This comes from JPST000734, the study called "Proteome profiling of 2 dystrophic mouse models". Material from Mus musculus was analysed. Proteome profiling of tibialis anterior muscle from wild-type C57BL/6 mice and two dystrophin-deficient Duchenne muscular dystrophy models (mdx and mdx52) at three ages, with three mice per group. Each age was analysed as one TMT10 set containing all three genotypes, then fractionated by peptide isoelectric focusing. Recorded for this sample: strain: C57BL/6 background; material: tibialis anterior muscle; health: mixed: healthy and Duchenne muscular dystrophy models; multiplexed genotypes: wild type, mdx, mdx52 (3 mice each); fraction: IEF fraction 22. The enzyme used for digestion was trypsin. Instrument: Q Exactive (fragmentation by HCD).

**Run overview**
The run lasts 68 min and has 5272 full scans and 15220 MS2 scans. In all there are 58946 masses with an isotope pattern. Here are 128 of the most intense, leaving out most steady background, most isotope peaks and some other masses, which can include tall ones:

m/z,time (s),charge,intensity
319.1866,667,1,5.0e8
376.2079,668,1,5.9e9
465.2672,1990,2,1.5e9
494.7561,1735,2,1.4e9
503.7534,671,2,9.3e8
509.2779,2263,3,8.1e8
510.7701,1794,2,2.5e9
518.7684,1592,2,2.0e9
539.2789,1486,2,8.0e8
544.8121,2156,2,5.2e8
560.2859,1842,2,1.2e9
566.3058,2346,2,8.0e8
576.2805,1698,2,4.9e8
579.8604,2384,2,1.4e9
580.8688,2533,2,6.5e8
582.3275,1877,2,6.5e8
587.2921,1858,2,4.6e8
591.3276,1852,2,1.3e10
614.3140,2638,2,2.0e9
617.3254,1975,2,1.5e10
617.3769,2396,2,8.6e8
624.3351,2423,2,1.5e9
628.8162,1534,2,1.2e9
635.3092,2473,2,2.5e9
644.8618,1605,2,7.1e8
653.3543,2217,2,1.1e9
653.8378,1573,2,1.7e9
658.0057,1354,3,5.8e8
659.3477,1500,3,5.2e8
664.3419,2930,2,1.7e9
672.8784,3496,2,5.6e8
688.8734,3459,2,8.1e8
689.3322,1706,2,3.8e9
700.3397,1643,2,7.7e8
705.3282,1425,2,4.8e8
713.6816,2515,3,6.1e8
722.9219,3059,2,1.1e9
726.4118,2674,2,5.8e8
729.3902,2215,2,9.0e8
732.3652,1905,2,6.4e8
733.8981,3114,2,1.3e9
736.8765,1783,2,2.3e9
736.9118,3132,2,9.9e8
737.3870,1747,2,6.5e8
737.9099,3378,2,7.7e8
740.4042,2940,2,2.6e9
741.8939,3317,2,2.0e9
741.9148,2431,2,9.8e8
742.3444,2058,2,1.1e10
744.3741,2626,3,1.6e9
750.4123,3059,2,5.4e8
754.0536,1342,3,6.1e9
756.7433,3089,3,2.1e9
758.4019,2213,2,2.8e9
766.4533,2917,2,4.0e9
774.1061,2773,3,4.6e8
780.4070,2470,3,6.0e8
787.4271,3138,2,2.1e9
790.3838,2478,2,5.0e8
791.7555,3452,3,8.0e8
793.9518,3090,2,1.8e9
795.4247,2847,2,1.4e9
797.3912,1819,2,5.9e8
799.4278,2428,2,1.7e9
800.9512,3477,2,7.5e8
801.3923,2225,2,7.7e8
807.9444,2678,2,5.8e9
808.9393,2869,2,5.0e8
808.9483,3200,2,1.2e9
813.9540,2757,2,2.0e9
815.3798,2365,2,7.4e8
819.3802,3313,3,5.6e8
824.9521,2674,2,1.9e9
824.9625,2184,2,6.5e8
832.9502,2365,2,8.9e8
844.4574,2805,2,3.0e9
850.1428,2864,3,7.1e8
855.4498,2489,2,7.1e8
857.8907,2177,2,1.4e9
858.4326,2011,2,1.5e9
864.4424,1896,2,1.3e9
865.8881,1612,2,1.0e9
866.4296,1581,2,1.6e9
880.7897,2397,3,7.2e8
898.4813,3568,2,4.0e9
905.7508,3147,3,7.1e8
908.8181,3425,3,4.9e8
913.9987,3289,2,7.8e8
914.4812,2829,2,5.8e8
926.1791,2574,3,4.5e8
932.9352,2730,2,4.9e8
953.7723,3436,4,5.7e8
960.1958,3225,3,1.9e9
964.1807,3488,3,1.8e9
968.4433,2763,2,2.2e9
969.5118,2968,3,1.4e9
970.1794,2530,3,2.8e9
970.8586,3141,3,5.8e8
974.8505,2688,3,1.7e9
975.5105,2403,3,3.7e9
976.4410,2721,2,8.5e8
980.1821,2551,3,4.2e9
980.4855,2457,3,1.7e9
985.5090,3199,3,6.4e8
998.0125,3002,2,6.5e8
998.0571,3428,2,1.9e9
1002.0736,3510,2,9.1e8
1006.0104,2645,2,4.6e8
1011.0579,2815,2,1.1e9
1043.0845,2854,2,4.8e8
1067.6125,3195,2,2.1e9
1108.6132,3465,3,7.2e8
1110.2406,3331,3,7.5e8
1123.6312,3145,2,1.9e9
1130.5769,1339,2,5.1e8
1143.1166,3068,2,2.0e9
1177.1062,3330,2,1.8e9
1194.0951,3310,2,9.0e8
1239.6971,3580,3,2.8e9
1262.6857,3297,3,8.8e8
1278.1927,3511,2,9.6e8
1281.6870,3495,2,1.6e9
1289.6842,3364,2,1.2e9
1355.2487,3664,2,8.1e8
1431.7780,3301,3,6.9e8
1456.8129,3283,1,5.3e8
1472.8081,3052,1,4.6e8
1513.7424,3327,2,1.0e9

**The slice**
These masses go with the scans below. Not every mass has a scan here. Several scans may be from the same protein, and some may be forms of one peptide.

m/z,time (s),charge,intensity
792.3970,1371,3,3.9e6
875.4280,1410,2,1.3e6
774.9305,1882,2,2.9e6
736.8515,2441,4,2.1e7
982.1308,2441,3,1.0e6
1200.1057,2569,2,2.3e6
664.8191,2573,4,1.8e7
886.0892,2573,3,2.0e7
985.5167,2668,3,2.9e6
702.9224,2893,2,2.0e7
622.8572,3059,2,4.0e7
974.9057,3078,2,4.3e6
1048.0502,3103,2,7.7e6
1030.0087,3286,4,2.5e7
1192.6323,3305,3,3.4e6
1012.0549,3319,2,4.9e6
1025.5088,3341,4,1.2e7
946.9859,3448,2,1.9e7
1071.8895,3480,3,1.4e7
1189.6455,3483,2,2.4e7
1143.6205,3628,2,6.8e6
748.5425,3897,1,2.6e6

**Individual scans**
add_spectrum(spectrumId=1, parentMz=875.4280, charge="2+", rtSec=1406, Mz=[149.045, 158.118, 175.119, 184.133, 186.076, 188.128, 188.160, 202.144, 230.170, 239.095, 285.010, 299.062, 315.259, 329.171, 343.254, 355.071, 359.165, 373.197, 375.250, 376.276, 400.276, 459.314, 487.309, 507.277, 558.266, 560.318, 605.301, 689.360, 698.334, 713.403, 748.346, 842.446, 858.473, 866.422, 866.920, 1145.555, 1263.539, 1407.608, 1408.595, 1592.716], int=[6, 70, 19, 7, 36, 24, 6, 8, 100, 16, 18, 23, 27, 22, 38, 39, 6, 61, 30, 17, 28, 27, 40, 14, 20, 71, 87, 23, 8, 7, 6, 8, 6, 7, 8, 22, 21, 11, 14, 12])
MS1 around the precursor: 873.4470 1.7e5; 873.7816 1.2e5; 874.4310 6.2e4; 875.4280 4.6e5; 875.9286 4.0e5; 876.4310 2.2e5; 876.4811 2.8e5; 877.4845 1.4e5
Best candidate: (tmt)-LGSPEETSDTQNSR
Posterior probability: 99%
Protein: Paxillin (Pxn, A0A1D5RMM8)
Annotation: [(175.119, "y1"), (230.170, "tag ion"), (315.259, "a1"), (343.254, "b1"), (359.165, "y3-NH3"), (400.276, "b2"), (459.314, "a3"), (487.309, "b3"), (605.301, "y5"), (713.403, "b5"), (842.446, "b6"), (866.422, "precursor-H2O^2+"), (866.920, "precursor-NH3^2+"), (1145.555, "b9"), (1263.539, "y11"), (1407.608, "y13")]

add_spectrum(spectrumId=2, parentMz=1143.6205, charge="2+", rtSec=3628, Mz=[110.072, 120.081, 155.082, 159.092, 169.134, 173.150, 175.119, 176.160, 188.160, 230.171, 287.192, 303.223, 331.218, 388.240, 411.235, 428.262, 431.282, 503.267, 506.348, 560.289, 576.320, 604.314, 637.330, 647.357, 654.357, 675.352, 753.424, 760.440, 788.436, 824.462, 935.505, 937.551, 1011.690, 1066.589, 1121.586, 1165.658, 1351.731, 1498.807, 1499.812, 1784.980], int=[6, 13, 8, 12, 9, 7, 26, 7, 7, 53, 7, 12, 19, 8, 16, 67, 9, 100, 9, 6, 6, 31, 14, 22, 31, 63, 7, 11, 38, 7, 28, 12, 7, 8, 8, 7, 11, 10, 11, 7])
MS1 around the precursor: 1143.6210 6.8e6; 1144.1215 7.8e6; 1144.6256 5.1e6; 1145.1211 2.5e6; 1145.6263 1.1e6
Best candidate: (tmt)-TGDTAIFWVELAVPEGPVR
Posterior probability: 99%
Protein: Obscurin (Obscn, A2AAJ9)
Annotation: [(120.081, "Imm-F"), (155.082, "int. GP"), (159.092, "Imm-W"), (175.119, "y1"), (230.171, "tag ion"), (303.223, "a1"), (331.218, "b1"), (388.240, "b2"), (411.235, "y4-NH3"), (428.262, "y4"), (503.267, "b3"), (576.320, "a4"), (604.314, "b4"), (637.330, "y6-NH3"), (647.357, "a5"), (654.357, "y6"), (675.352, "b5"), (753.424, "y7"), (760.440, "a6"), (788.436, "b6"), (824.462, "y8"), (935.505, "b7"), (937.551, "y9"), (1066.589, "y10"), (1121.586, "b8"), (1165.658, "y11"), (1351.731, "y12"), (1498.807, "y13"), (1499.812, "y13 isotope")]

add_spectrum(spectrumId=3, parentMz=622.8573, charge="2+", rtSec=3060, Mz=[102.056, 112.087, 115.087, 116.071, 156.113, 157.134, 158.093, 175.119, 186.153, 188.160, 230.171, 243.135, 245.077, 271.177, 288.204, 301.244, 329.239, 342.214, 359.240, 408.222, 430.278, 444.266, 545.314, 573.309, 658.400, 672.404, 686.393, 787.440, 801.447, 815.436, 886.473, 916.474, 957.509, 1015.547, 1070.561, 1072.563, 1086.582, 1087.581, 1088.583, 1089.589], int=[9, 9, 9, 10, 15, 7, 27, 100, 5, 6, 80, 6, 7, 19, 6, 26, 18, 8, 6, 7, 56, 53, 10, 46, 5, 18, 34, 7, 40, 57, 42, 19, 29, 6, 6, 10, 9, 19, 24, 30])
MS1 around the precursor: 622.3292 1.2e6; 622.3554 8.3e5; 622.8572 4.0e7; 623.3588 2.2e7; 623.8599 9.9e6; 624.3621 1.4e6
Best candidate: (tmt)-VDELEAALR
Posterior probability: 99%
Annotation: [(102.056, "Imm-E"), (112.087, "Imm-R-NH3"), (158.093, "y1-NH3"), (175.119, "y1"), (230.171, "tag ion"), (243.135, "int. EL"), (245.077, "int. DE"), (271.177, "y2-NH3"), (288.204, "y2"), (301.244, "a1"), (329.239, "b1"), (342.214, "y3-NH3"), (359.240, "y3"), (430.278, "y4"), (444.266, "b2"), (545.314, "a3"), (573.309, "b3"), (658.400, "a4"), (672.404, "y6"), (686.393, "b4"), (787.440, "a5"), (801.447, "y7"), (815.436, "b5"), (886.473, "b6"), (916.474, "y8"), (957.509, "b7")]

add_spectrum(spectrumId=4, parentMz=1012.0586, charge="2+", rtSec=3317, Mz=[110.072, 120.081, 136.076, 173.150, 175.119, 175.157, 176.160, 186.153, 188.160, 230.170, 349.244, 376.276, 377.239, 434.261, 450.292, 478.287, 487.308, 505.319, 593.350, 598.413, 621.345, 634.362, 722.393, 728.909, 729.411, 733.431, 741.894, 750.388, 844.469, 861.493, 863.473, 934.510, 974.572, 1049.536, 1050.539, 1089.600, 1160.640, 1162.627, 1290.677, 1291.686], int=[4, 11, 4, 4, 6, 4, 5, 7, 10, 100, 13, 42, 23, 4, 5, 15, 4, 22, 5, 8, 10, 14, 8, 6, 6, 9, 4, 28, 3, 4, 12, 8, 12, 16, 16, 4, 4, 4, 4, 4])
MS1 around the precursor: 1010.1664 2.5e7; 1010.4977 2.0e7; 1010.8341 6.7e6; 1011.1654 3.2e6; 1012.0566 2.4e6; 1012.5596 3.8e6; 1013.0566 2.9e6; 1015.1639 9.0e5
Best candidate: (tmt)-FTE(me)ELADLQVEEK(tmt)
Posterior probability: 90%
Protein: Obscurin (Obscn, A2AAJ9)
Annotation: [(120.081, "Imm-F"), (230.170, "tag ion"), (349.244, "a1"), (376.276, "y1"), (377.239, "b1"), (450.292, "a2"), (478.287, "b2"), (487.308, "y2-H2O"), (505.319, "y2"), (593.350, "a3"), (621.345, "b3"), (634.362, "y3"), (722.393, "a4"), (733.431, "y4"), (750.388, "b4"), (844.469, "y5-NH3"), (861.493, "y5"), (863.473, "b5"), (934.510, "b6"), (974.572, "y6"), (1049.536, "b7"), (1050.539, "b7 isotope"), (1089.600, "y7"), (1160.640, "y8"), (1162.627, "b8"), (1290.677, "b9"), (1291.686, "b9 isotope")]

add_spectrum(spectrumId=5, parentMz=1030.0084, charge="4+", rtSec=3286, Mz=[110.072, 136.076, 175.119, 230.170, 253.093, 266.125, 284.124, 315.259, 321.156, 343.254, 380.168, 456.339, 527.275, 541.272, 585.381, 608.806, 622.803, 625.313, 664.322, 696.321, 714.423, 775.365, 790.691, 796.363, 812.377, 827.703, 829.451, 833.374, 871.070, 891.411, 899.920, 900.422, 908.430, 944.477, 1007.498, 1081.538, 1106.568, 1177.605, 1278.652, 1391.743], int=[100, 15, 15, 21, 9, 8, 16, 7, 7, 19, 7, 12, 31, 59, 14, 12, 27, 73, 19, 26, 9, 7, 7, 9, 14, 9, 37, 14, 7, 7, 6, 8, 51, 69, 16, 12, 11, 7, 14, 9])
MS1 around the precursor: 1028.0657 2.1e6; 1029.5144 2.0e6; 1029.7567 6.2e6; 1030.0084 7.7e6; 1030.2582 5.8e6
Best candidate: (tmt)-LLEEDDHYM(ox)INEDQQGGHQLIITAVVPADMGVYR with an M+2 precursor
Posterior probability: 90%
Alternative assignments: (tmt)-LLEEDDHYM(ox)IN(deam)EDQQGGHQLIITAVVPADMGVYR with an M+1 precursor, probability 5%
Deamidation and a 13C precursor both add about 1 Da.
Protein: Obscurin (Obscn, A2AAJ9)
Annotation, assuming the first: [(110.072, "Imm-H"), (136.076, "Imm-Y"), (175.119, "y1"), (230.170, "tag ion"), (253.093, "int. DH"), (266.125, "int. HQ"), (284.124, "int. PAD"), (315.259, "a1"), (321.156, "y2-NH3"), (343.254, "b1"), (380.168, "int. QGGH"), (456.339, "b2"), (541.272, "b7^2+"), (585.381, "b3"), (622.803, "b8^2+"), (625.313, "y5"), (696.321, "b9^2+"), (714.423, "b4"), (790.691, "b18^3+"), (829.451, "b5"), (833.374, "b19^3+"), (871.070, "b20^3+"), (891.411, "y8-NH3"), (908.430, "y8"), (944.477, "b6"), (1007.498, "y9"), (1081.538, "b7"), (1106.568, "y10"), (1177.605, "y11"), (1278.652, "y12"), (1391.743, "y13")]

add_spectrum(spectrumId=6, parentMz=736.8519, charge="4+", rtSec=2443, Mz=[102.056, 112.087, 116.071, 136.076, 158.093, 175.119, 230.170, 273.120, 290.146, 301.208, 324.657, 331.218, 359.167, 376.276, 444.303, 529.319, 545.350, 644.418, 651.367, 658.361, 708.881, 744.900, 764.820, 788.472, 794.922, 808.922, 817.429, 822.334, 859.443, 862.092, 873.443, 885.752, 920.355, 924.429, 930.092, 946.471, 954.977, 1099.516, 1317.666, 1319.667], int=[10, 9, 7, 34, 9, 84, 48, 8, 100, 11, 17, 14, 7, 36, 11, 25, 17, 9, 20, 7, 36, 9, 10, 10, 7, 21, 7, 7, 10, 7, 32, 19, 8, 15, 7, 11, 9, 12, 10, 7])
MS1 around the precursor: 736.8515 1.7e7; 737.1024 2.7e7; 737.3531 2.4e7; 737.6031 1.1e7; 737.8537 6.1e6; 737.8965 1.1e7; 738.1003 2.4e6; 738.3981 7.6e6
Best candidate: (tmt)-TLTVSGLREDDAEEYVC(cam)ESRDDR
Posterior probability: 99%
Protein: Obscurin (Obscn, A2AAJ9)
Annotation: [(102.056, "Imm-E"), (112.087, "Imm-R-NH3"), (136.076, "Imm-Y"), (158.093, "y1-NH3"), (175.119, "y1"), (230.170, "tag ion"), (273.120, "y2-NH3"), (290.146, "y2"), (324.657, "y5^2+"), (331.218, "b1"), (359.167, "int. SRD"), (444.303, "b2"), (545.350, "b3"), (644.418, "b4"), (651.367, "b10^2+"), (708.881, "b11^2+"), (764.820, "y12^2+"), (788.472, "b6"), (808.922, "b13^2+"), (822.334, "y13^2+"), (873.443, "b14^2+"), (885.752, "b21^3+"), (920.355, "y7-NH3"), (954.977, "b15^2+")]

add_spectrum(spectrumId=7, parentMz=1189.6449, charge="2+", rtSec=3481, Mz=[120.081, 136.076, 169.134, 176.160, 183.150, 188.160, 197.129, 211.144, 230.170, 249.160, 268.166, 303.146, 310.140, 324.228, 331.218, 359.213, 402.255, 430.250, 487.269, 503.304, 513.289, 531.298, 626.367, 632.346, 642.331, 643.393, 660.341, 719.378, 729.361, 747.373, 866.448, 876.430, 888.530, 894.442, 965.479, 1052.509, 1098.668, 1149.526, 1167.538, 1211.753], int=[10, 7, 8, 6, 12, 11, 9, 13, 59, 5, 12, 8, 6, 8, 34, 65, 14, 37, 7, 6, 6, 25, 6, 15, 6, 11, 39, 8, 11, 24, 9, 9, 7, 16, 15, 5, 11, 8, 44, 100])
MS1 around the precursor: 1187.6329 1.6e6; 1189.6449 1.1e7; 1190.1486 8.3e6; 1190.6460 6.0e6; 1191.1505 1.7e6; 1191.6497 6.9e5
Best candidate: (tmt)-EATESFASDPILYRPVAVAL
Posterior probability: 99%
Protein: Pyruvate kinase PKM (Pkm, P52480)
Annotation: [(120.081, "Imm-F"), (136.076, "Imm-Y"), (169.134, "int. PV-CO"), (183.150, "int. PI-CO"), (197.129, "int. PV"), (211.144, "int. PI"), (230.170, "tag ion"), (268.166, "int. PVA"), (324.228, "int. PIL"), (331.218, "a1"), (359.213, "b1"), (402.255, "a2"), (430.250, "b2"), (503.304, "a3"), (513.289, "b3-H2O"), (531.298, "b3"), (632.346, "a4"), (642.331, "b4-H2O"), (643.393, "int. PILYR"), (660.341, "b4"), (719.378, "a5"), (729.361, "b5-H2O"), (747.373, "b5"), (866.448, "a6"), (876.430, "b6-H2O"), (888.530, "y8"), (894.442, "b6"), (965.479, "b7"), (1052.509, "b8"), (1149.526, "b9-H2O"), (1167.538, "b9"), (1211.753, "y11")]

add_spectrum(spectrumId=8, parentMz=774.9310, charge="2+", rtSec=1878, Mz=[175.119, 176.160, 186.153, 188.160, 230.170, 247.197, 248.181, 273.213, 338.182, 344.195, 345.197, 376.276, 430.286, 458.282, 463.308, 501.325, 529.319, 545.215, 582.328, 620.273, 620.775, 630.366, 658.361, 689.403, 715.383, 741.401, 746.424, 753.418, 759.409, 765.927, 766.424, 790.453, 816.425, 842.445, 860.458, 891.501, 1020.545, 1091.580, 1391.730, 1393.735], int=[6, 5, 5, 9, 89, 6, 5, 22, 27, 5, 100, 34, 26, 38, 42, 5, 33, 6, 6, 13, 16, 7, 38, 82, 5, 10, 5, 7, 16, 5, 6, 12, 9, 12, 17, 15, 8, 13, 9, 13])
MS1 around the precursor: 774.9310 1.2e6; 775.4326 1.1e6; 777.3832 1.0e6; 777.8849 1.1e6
Best candidate: (tmt)-DIAETTPESK(tmt)
Posterior probability: 99%
Protein: Cardiac-enriched FHL2-interacting protein (CEFIP, D3Z1D3)
Annotation: [(230.170, "tag ion"), (345.197, "b1"), (376.276, "y1"), (430.286, "a2"), (458.282, "b2"), (463.308, "y2"), (501.325, "a3"), (529.319, "b3"), (630.366, "a4"), (658.361, "b4"), (689.403, "y4"), (741.401, "b5-H2O"), (759.409, "b5"), (765.927, "precursor-H2O^2+"), (766.424, "precursor-NH3^2+"), (790.453, "y5"), (842.445, "b6-H2O"), (860.458, "b6"), (891.501, "y6"), (1020.545, "y7"), (1091.580, "y8")]

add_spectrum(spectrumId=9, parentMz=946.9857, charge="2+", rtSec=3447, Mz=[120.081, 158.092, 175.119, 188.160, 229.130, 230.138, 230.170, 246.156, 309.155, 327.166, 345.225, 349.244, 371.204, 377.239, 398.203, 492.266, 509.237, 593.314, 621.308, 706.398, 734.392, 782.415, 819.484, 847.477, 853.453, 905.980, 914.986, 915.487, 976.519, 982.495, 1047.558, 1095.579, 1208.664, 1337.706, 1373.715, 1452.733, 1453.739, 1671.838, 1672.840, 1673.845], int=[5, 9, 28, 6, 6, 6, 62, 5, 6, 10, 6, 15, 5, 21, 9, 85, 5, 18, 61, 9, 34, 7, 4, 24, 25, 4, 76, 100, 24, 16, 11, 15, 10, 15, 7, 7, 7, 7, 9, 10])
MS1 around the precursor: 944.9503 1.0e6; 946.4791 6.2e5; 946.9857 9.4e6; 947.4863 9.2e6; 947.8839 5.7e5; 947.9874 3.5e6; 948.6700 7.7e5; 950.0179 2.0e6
Best candidate: (tmt)-FDEILEASD(-h2o)GIM(ox)VAR
Posterior probability: 60%
Alternative assignments: (tmt)-FDEILEAS(-h2o)DGIM(ox)VAR, probability 10%; something else, probability 30%
The doubt is over which residue is modified.
Protein: Pyruvate kinase PKM (Pkm, P52480), if the peptide is right
Annotation, assuming the first: [(120.081, "Imm-F"), (158.092, "y1-NH3"), (175.119, "y1"), (229.130, "y2-NH3"), (230.170, "tag ion"), (246.156, "y2"), (345.225, "y3"), (349.244, "a1"), (377.239, "b1"), (492.266, "b2"), (593.314, "a3"), (621.308, "b3"), (706.398, "a4"), (734.392, "b4"), (782.415, "y8-CH4SO"), (819.484, "a5"), (847.477, "b5"), (853.453, "y9-CH4SO"), (914.986, "precursor-CH4SO^2+"), (915.487, "precursor-CH4SO^2+ isotope"), (976.519, "b6"), (982.495, "y10-CH4SO"), (1047.558, "b7"), (1095.579, "y11-CH4SO"), (1208.664, "y12-CH4SO"), (1337.706, "y13-CH4SO"), (1452.733, "y14-CH4SO"), (1453.739, "y14-CH4SO isotope")]

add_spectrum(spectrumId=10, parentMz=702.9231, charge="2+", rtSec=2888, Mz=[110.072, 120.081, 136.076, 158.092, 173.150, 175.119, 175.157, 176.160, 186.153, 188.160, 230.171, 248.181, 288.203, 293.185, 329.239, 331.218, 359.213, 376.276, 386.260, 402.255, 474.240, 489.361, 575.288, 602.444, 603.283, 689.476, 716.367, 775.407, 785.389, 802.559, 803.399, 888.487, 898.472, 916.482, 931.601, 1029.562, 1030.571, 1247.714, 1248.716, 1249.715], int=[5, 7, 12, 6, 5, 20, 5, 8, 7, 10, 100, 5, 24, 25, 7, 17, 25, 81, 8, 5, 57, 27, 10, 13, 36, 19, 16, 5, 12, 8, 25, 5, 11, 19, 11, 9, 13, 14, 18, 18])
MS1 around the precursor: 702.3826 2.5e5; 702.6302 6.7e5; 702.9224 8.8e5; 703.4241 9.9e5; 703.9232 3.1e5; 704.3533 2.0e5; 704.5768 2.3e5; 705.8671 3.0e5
Best candidate: (tmt)-EDELSLIK(tmt)
Posterior probability: 99%
Protein: SH2/SH3 adapter protein Nck1 (Nck1, Q99M51)
Annotation: [(230.171, "tag ion"), (331.218, "a1"), (359.213, "b1"), (376.276, "y1"), (474.240, "b2"), (489.361, "y2"), (575.288, "a3"), (602.444, "y3"), (603.283, "b3"), (689.476, "y4"), (716.367, "b4"), (775.407, "a5"), (785.389, "b5-H2O"), (802.559, "y5"), (803.399, "b5"), (888.487, "a6"), (898.472, "b6-H2O"), (916.482, "b6"), (931.601, "y6"), (1029.562, "b7")]

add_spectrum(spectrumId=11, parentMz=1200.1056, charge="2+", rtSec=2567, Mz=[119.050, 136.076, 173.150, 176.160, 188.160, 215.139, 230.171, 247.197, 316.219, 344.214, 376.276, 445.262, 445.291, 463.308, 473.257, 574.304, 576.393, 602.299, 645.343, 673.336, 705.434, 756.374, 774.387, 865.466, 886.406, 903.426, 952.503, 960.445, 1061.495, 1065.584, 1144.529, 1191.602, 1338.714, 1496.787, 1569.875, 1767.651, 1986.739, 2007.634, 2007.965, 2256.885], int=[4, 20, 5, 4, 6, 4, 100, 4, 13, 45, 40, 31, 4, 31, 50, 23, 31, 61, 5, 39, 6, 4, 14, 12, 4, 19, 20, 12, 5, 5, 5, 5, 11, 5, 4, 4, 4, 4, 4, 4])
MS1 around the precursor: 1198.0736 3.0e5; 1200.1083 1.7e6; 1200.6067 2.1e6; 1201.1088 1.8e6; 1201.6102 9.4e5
Best candidate: (tmt)-NEEATEGTTATLSC(cam)ELSK(tmt)
Posterior probability: 99%
Protein: Obscurin (Obscn, A2AAJ9)
Annotation: [(215.139, "int. TL"), (230.171, "tag ion"), (316.219, "a1"), (344.214, "b1"), (376.276, "y1"), (445.262, "a2"), (463.308, "y2"), (473.257, "b2"), (574.304, "a3"), (576.393, "y3"), (602.299, "b3"), (645.343, "a4"), (673.336, "b4"), (705.434, "y4"), (756.374, "b5-H2O"), (774.387, "b5"), (865.466, "y5"), (886.406, "b6-NH3"), (903.426, "b6"), (952.503, "y6"), (960.445, "b7"), (1061.495, "b8"), (1065.584, "y7"), (1144.529, "b9-H2O"), (1191.602, "precursor-NH3^2+"), (1338.714, "y10"), (1496.787, "y12")]

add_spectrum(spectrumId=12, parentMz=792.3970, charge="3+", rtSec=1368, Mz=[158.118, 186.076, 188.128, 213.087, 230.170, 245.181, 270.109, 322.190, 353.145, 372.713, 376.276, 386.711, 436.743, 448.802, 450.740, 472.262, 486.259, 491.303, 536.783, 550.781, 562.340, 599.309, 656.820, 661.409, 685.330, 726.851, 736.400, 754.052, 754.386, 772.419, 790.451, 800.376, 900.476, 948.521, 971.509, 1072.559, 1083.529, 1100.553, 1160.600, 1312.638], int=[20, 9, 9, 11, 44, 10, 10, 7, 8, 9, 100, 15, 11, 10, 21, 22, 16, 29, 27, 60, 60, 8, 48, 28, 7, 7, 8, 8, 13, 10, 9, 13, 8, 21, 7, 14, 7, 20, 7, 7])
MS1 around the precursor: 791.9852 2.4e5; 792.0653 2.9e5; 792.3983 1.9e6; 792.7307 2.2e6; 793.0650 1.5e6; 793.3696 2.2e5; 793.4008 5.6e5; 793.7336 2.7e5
Best candidate: no confident match

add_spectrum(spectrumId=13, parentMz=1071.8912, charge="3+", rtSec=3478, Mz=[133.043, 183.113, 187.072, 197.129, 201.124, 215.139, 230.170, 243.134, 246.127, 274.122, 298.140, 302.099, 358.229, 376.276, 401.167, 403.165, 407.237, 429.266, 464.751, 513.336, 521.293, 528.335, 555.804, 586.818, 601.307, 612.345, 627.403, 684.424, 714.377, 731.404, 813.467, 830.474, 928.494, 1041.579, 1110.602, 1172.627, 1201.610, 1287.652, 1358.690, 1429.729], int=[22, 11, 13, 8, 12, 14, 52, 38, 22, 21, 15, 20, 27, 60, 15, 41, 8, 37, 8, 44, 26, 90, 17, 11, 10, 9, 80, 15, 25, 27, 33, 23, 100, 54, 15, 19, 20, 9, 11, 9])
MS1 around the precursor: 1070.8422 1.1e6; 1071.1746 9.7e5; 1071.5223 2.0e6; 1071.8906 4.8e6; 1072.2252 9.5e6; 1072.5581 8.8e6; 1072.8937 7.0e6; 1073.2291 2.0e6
Best candidate: (tmt)-QAVVGEDIC(cam)LELEVAADGGEVVW(diox)HK(tmt)
Posterior probability: 90%
Protein: Obscurin (Obscn, A2AAJ9)
Annotation: [(133.043, "Imm-C(cam)"), (187.072, "int. GE"), (215.139, "int. LE-CO"), (230.170, "tag ion"), (243.134, "int. LE"), (246.127, "int. IC(cam)-CO"), (274.122, "int. IC(cam)"), (302.099, "int. GED"), (358.229, "b1"), (376.276, "y1"), (401.167, "int. VGED"), (403.165, "int. C(cam)LE"), (429.266, "b2"), (513.336, "y2"), (528.335, "b3"), (586.818, "y8^2+"), (627.403, "b4"), (684.424, "b5"), (714.377, "y3-NH3"), (731.404, "y3"), (813.467, "b6"), (830.474, "y4"), (928.494, "b7"), (1041.579, "b8"), (1172.627, "y8"), (1201.610, "b9"), (1287.652, "y9"), (1358.690, "y10"), (1429.729, "y11")]

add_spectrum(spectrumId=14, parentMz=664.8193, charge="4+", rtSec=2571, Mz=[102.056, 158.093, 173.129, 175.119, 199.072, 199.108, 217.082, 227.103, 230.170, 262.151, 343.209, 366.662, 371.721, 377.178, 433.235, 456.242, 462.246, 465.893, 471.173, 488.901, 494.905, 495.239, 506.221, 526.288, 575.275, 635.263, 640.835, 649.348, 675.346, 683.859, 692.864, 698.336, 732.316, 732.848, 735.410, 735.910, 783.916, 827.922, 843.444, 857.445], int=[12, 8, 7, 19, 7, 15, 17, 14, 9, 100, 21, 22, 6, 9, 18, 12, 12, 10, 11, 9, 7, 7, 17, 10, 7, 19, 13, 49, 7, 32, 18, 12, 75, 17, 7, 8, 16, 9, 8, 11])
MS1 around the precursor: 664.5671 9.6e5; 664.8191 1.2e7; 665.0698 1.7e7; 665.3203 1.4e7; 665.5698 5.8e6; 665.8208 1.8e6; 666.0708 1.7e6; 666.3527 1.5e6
Best candidate: (tmt)-RMS(ph)REPTLDSISELPEEDSR
Posterior probability: 90%
Protein: Obscurin (Obscn, A2AAJ9)
Annotation: [(102.056, "Imm-E"), (158.093, "y1-NH3"), (175.119, "y1"), (199.072, "int. SE-H2O"), (199.108, "int. PT"), (217.082, "int. SE"), (227.103, "int. EP"), (230.170, "tag ion"), (262.151, "y2"), (366.662, "y6^2+"), (371.721, "b4-H3PO4^2+"), (377.178, "y3"), (465.893, "b9^3+"), (471.173, "int. PEED"), (494.905, "b10^3+"), (495.239, "b10^3+ isotope"), (506.221, "y4"), (575.275, "b7-H2O^2+"), (635.263, "y5"), (649.348, "b9-H3PO4^2+"), (692.864, "b10-H3PO4^2+"), (698.336, "b9^2+"), (732.316, "y6"), (732.848, "b10-H2O^2+"), (857.445, "b13-H3PO4^2+")]

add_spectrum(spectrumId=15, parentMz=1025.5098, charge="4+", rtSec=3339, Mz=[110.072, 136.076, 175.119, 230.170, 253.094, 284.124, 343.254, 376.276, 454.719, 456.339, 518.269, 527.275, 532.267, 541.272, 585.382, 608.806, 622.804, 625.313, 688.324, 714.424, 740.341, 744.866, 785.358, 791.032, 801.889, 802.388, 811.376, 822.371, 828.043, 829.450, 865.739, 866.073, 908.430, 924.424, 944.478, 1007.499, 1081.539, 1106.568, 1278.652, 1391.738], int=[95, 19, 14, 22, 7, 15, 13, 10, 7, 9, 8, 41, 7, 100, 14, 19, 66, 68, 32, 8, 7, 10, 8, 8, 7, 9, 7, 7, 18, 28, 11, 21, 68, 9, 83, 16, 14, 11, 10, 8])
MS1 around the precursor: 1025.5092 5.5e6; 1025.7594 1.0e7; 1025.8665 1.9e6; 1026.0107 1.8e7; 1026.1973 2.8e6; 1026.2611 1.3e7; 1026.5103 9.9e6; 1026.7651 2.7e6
Best candidate: (tmt)-LLEEDDHYMINEDQQGGHQLIITAVVPADMGVYR
Posterior probability: 99%
Protein: Obscurin (Obscn, A2AAJ9)
Annotation: [(110.072, "Imm-H"), (136.076, "Imm-Y"), (175.119, "y1"), (230.170, "tag ion"), (253.094, "int. DH"), (284.124, "int. PAD"), (343.254, "b1"), (454.719, "y8^2+"), (456.339, "b2"), (532.267, "b7-H2O^2+"), (541.272, "b7^2+"), (585.382, "b3"), (622.804, "b8^2+"), (625.313, "y5"), (688.324, "b9^2+"), (714.424, "b4"), (740.341, "y6"), (744.866, "b10^2+"), (785.358, "b18^3+"), (801.889, "b11^2+"), (802.388, "b11^2+ isotope"), (811.376, "y7"), (828.043, "b19^3+"), (829.450, "b5"), (865.739, "b20^3+"), (866.073, "b20^3+ isotope"), (908.430, "y8"), (944.478, "b6"), (1007.499, "y9"), (1081.539, "b7"), (1106.568, "y10"), (1278.652, "y12"), (1391.738, "y13")]

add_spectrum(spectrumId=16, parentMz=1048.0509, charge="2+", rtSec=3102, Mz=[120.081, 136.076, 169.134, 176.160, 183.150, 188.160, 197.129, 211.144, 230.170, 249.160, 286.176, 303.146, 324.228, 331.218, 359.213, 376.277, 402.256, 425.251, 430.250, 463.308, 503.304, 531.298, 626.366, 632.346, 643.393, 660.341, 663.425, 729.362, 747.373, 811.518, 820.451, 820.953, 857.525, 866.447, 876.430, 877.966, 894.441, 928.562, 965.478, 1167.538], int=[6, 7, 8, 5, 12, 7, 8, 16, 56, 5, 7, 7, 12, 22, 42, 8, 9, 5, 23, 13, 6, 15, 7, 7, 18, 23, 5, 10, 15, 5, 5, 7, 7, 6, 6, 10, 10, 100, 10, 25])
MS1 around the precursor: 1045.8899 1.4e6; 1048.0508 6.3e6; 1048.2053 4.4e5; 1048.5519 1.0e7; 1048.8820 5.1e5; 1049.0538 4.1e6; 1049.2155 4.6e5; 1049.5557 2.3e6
Against scan 7, the neutral mass is about 283.19 Da lighter. Recurring here: scan 7's b1, b2, b3, b4, b5, b6, b7 and b9. Shifted by that mass: that scan's y11 to 928.562 (y8 here).
Best candidate: (tmt)-EATESFASDPILYRPVA
Posterior probability: 99%
Protein: Pyruvate kinase PKM (Pkm, P52480)
Annotation: [(120.081, "Imm-F"), (136.076, "Imm-Y"), (169.134, "int. PV-CO"), (183.150, "int. PI-CO"), (197.129, "int. PV"), (211.144, "int. PI"), (230.170, "tag ion"), (286.176, "y3"), (324.228, "int. PIL"), (331.218, "a1"), (359.213, "b1"), (402.256, "a2"), (425.251, "y4-NH3"), (430.250, "b2"), (503.304, "a3"), (531.298, "b3"), (632.346, "a4"), (643.393, "int. PILYR"), (660.341, "b4"), (729.362, "b5-H2O"), (747.373, "b5"), (866.447, "a6"), (876.430, "b6-H2O"), (894.441, "b6"), (928.562, "y8"), (965.478, "b7"), (1167.538, "b9")]

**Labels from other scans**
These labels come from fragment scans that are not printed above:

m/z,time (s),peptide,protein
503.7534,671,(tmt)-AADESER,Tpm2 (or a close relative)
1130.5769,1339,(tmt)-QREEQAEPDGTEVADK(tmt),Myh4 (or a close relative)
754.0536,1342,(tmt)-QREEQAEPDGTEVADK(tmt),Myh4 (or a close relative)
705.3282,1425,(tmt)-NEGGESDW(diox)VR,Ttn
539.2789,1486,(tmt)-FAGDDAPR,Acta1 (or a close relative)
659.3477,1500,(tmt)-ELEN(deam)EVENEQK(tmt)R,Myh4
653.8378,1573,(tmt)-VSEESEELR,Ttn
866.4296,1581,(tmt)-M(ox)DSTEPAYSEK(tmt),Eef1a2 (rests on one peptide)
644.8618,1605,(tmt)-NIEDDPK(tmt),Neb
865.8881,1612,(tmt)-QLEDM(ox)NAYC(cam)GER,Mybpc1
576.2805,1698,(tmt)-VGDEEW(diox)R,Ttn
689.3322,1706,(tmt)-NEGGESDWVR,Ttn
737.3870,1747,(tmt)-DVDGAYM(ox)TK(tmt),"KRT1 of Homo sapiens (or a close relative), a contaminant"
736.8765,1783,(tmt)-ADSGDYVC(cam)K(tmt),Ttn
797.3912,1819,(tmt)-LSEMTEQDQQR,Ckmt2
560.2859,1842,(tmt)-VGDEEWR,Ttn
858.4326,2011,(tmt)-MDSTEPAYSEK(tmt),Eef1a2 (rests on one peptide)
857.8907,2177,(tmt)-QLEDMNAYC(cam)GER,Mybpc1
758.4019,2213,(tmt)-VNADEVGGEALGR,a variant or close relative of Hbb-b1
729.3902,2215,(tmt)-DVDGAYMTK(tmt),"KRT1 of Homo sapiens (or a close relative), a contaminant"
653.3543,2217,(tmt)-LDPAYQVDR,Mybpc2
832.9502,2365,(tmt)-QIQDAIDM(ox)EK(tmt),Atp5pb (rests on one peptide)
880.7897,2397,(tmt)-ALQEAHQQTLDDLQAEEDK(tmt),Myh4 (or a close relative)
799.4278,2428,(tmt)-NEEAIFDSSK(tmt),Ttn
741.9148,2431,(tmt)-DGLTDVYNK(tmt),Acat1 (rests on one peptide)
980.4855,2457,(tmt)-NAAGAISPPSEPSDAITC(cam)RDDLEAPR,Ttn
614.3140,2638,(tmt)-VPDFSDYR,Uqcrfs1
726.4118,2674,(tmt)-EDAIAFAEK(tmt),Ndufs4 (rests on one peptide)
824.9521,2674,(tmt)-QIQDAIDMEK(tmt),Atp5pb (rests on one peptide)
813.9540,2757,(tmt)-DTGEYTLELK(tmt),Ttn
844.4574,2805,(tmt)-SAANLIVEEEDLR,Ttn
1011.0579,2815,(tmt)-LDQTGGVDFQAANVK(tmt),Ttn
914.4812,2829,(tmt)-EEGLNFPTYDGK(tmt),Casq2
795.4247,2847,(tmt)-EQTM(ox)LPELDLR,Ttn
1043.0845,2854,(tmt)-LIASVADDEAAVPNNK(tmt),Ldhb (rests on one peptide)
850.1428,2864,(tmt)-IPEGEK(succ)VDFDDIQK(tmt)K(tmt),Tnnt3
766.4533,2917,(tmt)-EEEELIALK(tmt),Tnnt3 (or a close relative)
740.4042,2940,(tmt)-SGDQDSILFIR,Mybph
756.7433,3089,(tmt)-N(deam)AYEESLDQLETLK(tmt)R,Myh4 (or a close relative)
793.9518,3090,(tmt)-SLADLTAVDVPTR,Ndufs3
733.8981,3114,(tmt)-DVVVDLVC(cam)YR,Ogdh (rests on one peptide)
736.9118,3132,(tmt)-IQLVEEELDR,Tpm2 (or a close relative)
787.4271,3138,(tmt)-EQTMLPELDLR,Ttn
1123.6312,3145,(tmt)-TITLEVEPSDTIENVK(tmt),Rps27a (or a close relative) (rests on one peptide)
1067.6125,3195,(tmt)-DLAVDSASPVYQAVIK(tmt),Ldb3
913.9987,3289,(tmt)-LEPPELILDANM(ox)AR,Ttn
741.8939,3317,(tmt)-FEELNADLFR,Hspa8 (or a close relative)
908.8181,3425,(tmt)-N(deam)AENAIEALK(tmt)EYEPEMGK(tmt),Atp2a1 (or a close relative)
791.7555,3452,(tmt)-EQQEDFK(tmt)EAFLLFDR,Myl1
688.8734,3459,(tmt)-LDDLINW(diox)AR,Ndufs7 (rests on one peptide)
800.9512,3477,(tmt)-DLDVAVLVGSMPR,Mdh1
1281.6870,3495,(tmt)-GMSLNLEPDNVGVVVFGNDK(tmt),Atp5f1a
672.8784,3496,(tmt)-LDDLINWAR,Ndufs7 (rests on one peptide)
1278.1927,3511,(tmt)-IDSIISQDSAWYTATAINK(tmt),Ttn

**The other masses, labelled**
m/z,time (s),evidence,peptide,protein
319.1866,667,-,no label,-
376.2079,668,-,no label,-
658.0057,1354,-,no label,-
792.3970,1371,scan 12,no label,-
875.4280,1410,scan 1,(tmt)-LGSPEETSDTQNSR,Pxn
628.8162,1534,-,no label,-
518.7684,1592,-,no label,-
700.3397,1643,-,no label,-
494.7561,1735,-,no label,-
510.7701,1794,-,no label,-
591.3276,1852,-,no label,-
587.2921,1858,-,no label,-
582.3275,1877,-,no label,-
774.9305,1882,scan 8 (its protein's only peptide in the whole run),(tmt)-DIAETTPESK(tmt),CEFIP (rests on one peptide)
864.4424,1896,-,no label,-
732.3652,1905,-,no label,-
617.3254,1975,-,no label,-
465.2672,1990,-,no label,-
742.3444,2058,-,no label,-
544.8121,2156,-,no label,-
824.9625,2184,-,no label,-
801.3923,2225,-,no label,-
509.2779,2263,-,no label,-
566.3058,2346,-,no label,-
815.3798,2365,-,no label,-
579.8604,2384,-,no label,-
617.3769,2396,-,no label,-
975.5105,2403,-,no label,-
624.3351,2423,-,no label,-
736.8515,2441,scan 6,(tmt)-TLTVSGLREDDAEEYVC(cam)ESRDDR,Obscn
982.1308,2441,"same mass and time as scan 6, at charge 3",(tmt)-TLTVSGLREDDAEEYVC(cam)ESRDDR,Obscn
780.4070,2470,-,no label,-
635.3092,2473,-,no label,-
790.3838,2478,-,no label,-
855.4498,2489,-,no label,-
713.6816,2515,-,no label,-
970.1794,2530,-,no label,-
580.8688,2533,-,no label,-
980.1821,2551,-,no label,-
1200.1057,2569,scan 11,(tmt)-NEEATEGTTATLSC(cam)ELSK(tmt),Obscn
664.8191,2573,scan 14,(tmt)-RMS(ph)REPTLDSISELPEEDSR,Obscn
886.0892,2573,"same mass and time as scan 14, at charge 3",(tmt)-RMS(ph)REPTLDSISELPEEDSR,Obscn
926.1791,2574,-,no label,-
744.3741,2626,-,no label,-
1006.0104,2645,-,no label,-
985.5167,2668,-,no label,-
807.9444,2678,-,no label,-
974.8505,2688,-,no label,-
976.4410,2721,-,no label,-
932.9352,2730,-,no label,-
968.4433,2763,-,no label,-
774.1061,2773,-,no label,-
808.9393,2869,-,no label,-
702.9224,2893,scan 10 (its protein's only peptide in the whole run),(tmt)-EDELSLIK(tmt),Nck1 (rests on one peptide)
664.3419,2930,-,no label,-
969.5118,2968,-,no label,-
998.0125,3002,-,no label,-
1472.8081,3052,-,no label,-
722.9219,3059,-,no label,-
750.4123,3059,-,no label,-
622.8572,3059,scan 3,(tmt)-VDELEAALR,-
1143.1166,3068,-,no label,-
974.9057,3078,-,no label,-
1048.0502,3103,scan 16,(tmt)-EATESFASDPILYRPVA,Pkm
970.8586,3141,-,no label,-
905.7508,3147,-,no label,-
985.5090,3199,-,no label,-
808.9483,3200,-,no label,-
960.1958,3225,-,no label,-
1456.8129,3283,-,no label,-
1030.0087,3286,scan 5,(tmt)-LLEEDDHYM(ox)INEDQQGGHQLIITAVVPADMGVYR with an M+2 precursor,Obscn
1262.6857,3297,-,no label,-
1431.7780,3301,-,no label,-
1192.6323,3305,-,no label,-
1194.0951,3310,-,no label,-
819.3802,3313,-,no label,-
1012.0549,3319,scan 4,(tmt)-FTE(me)ELADLQVEEK(tmt),Obscn
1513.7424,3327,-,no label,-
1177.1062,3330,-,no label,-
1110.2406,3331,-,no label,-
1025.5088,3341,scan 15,(tmt)-LLEEDDHYMINEDQQGGHQLIITAVVPADMGVYR,Obscn
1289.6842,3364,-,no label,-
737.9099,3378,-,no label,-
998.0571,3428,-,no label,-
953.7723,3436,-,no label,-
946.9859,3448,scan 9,(tmt)-FDEILEASD(-h2o)GIM(ox)VAR (uncertain),"Pkm, if the peptide is right"
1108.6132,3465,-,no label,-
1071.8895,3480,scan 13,(tmt)-QAVVGEDIC(cam)LELEVAADGGEVVW(diox)HK(tmt),Obscn
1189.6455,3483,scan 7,(tmt)-EATESFASDPILYRPVAVAL,Pkm
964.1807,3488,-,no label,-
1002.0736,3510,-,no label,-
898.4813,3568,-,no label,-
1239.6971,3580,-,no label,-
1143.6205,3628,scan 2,(tmt)-TGDTAIFWVELAVPEGPVR,Obscn
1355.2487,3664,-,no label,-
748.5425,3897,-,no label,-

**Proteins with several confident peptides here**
- Scans 2, 4, 5, 6, 11, 13, 14 and 15: 7 peptides of Obscurin (Obscn, A2AAJ9). These scans cover residues 432-450, 2297-2319, 3350-3362, 3890-3907, 5582-5606, 5697-5716 and 6116-6149 of its 8886 residues.
- Scans 7 and 16: 2 peptides of Pyruvate kinase PKM (Pkm, P52480). These scans cover residues 93-112 of its 531 residues. Scan 9 may belong here too.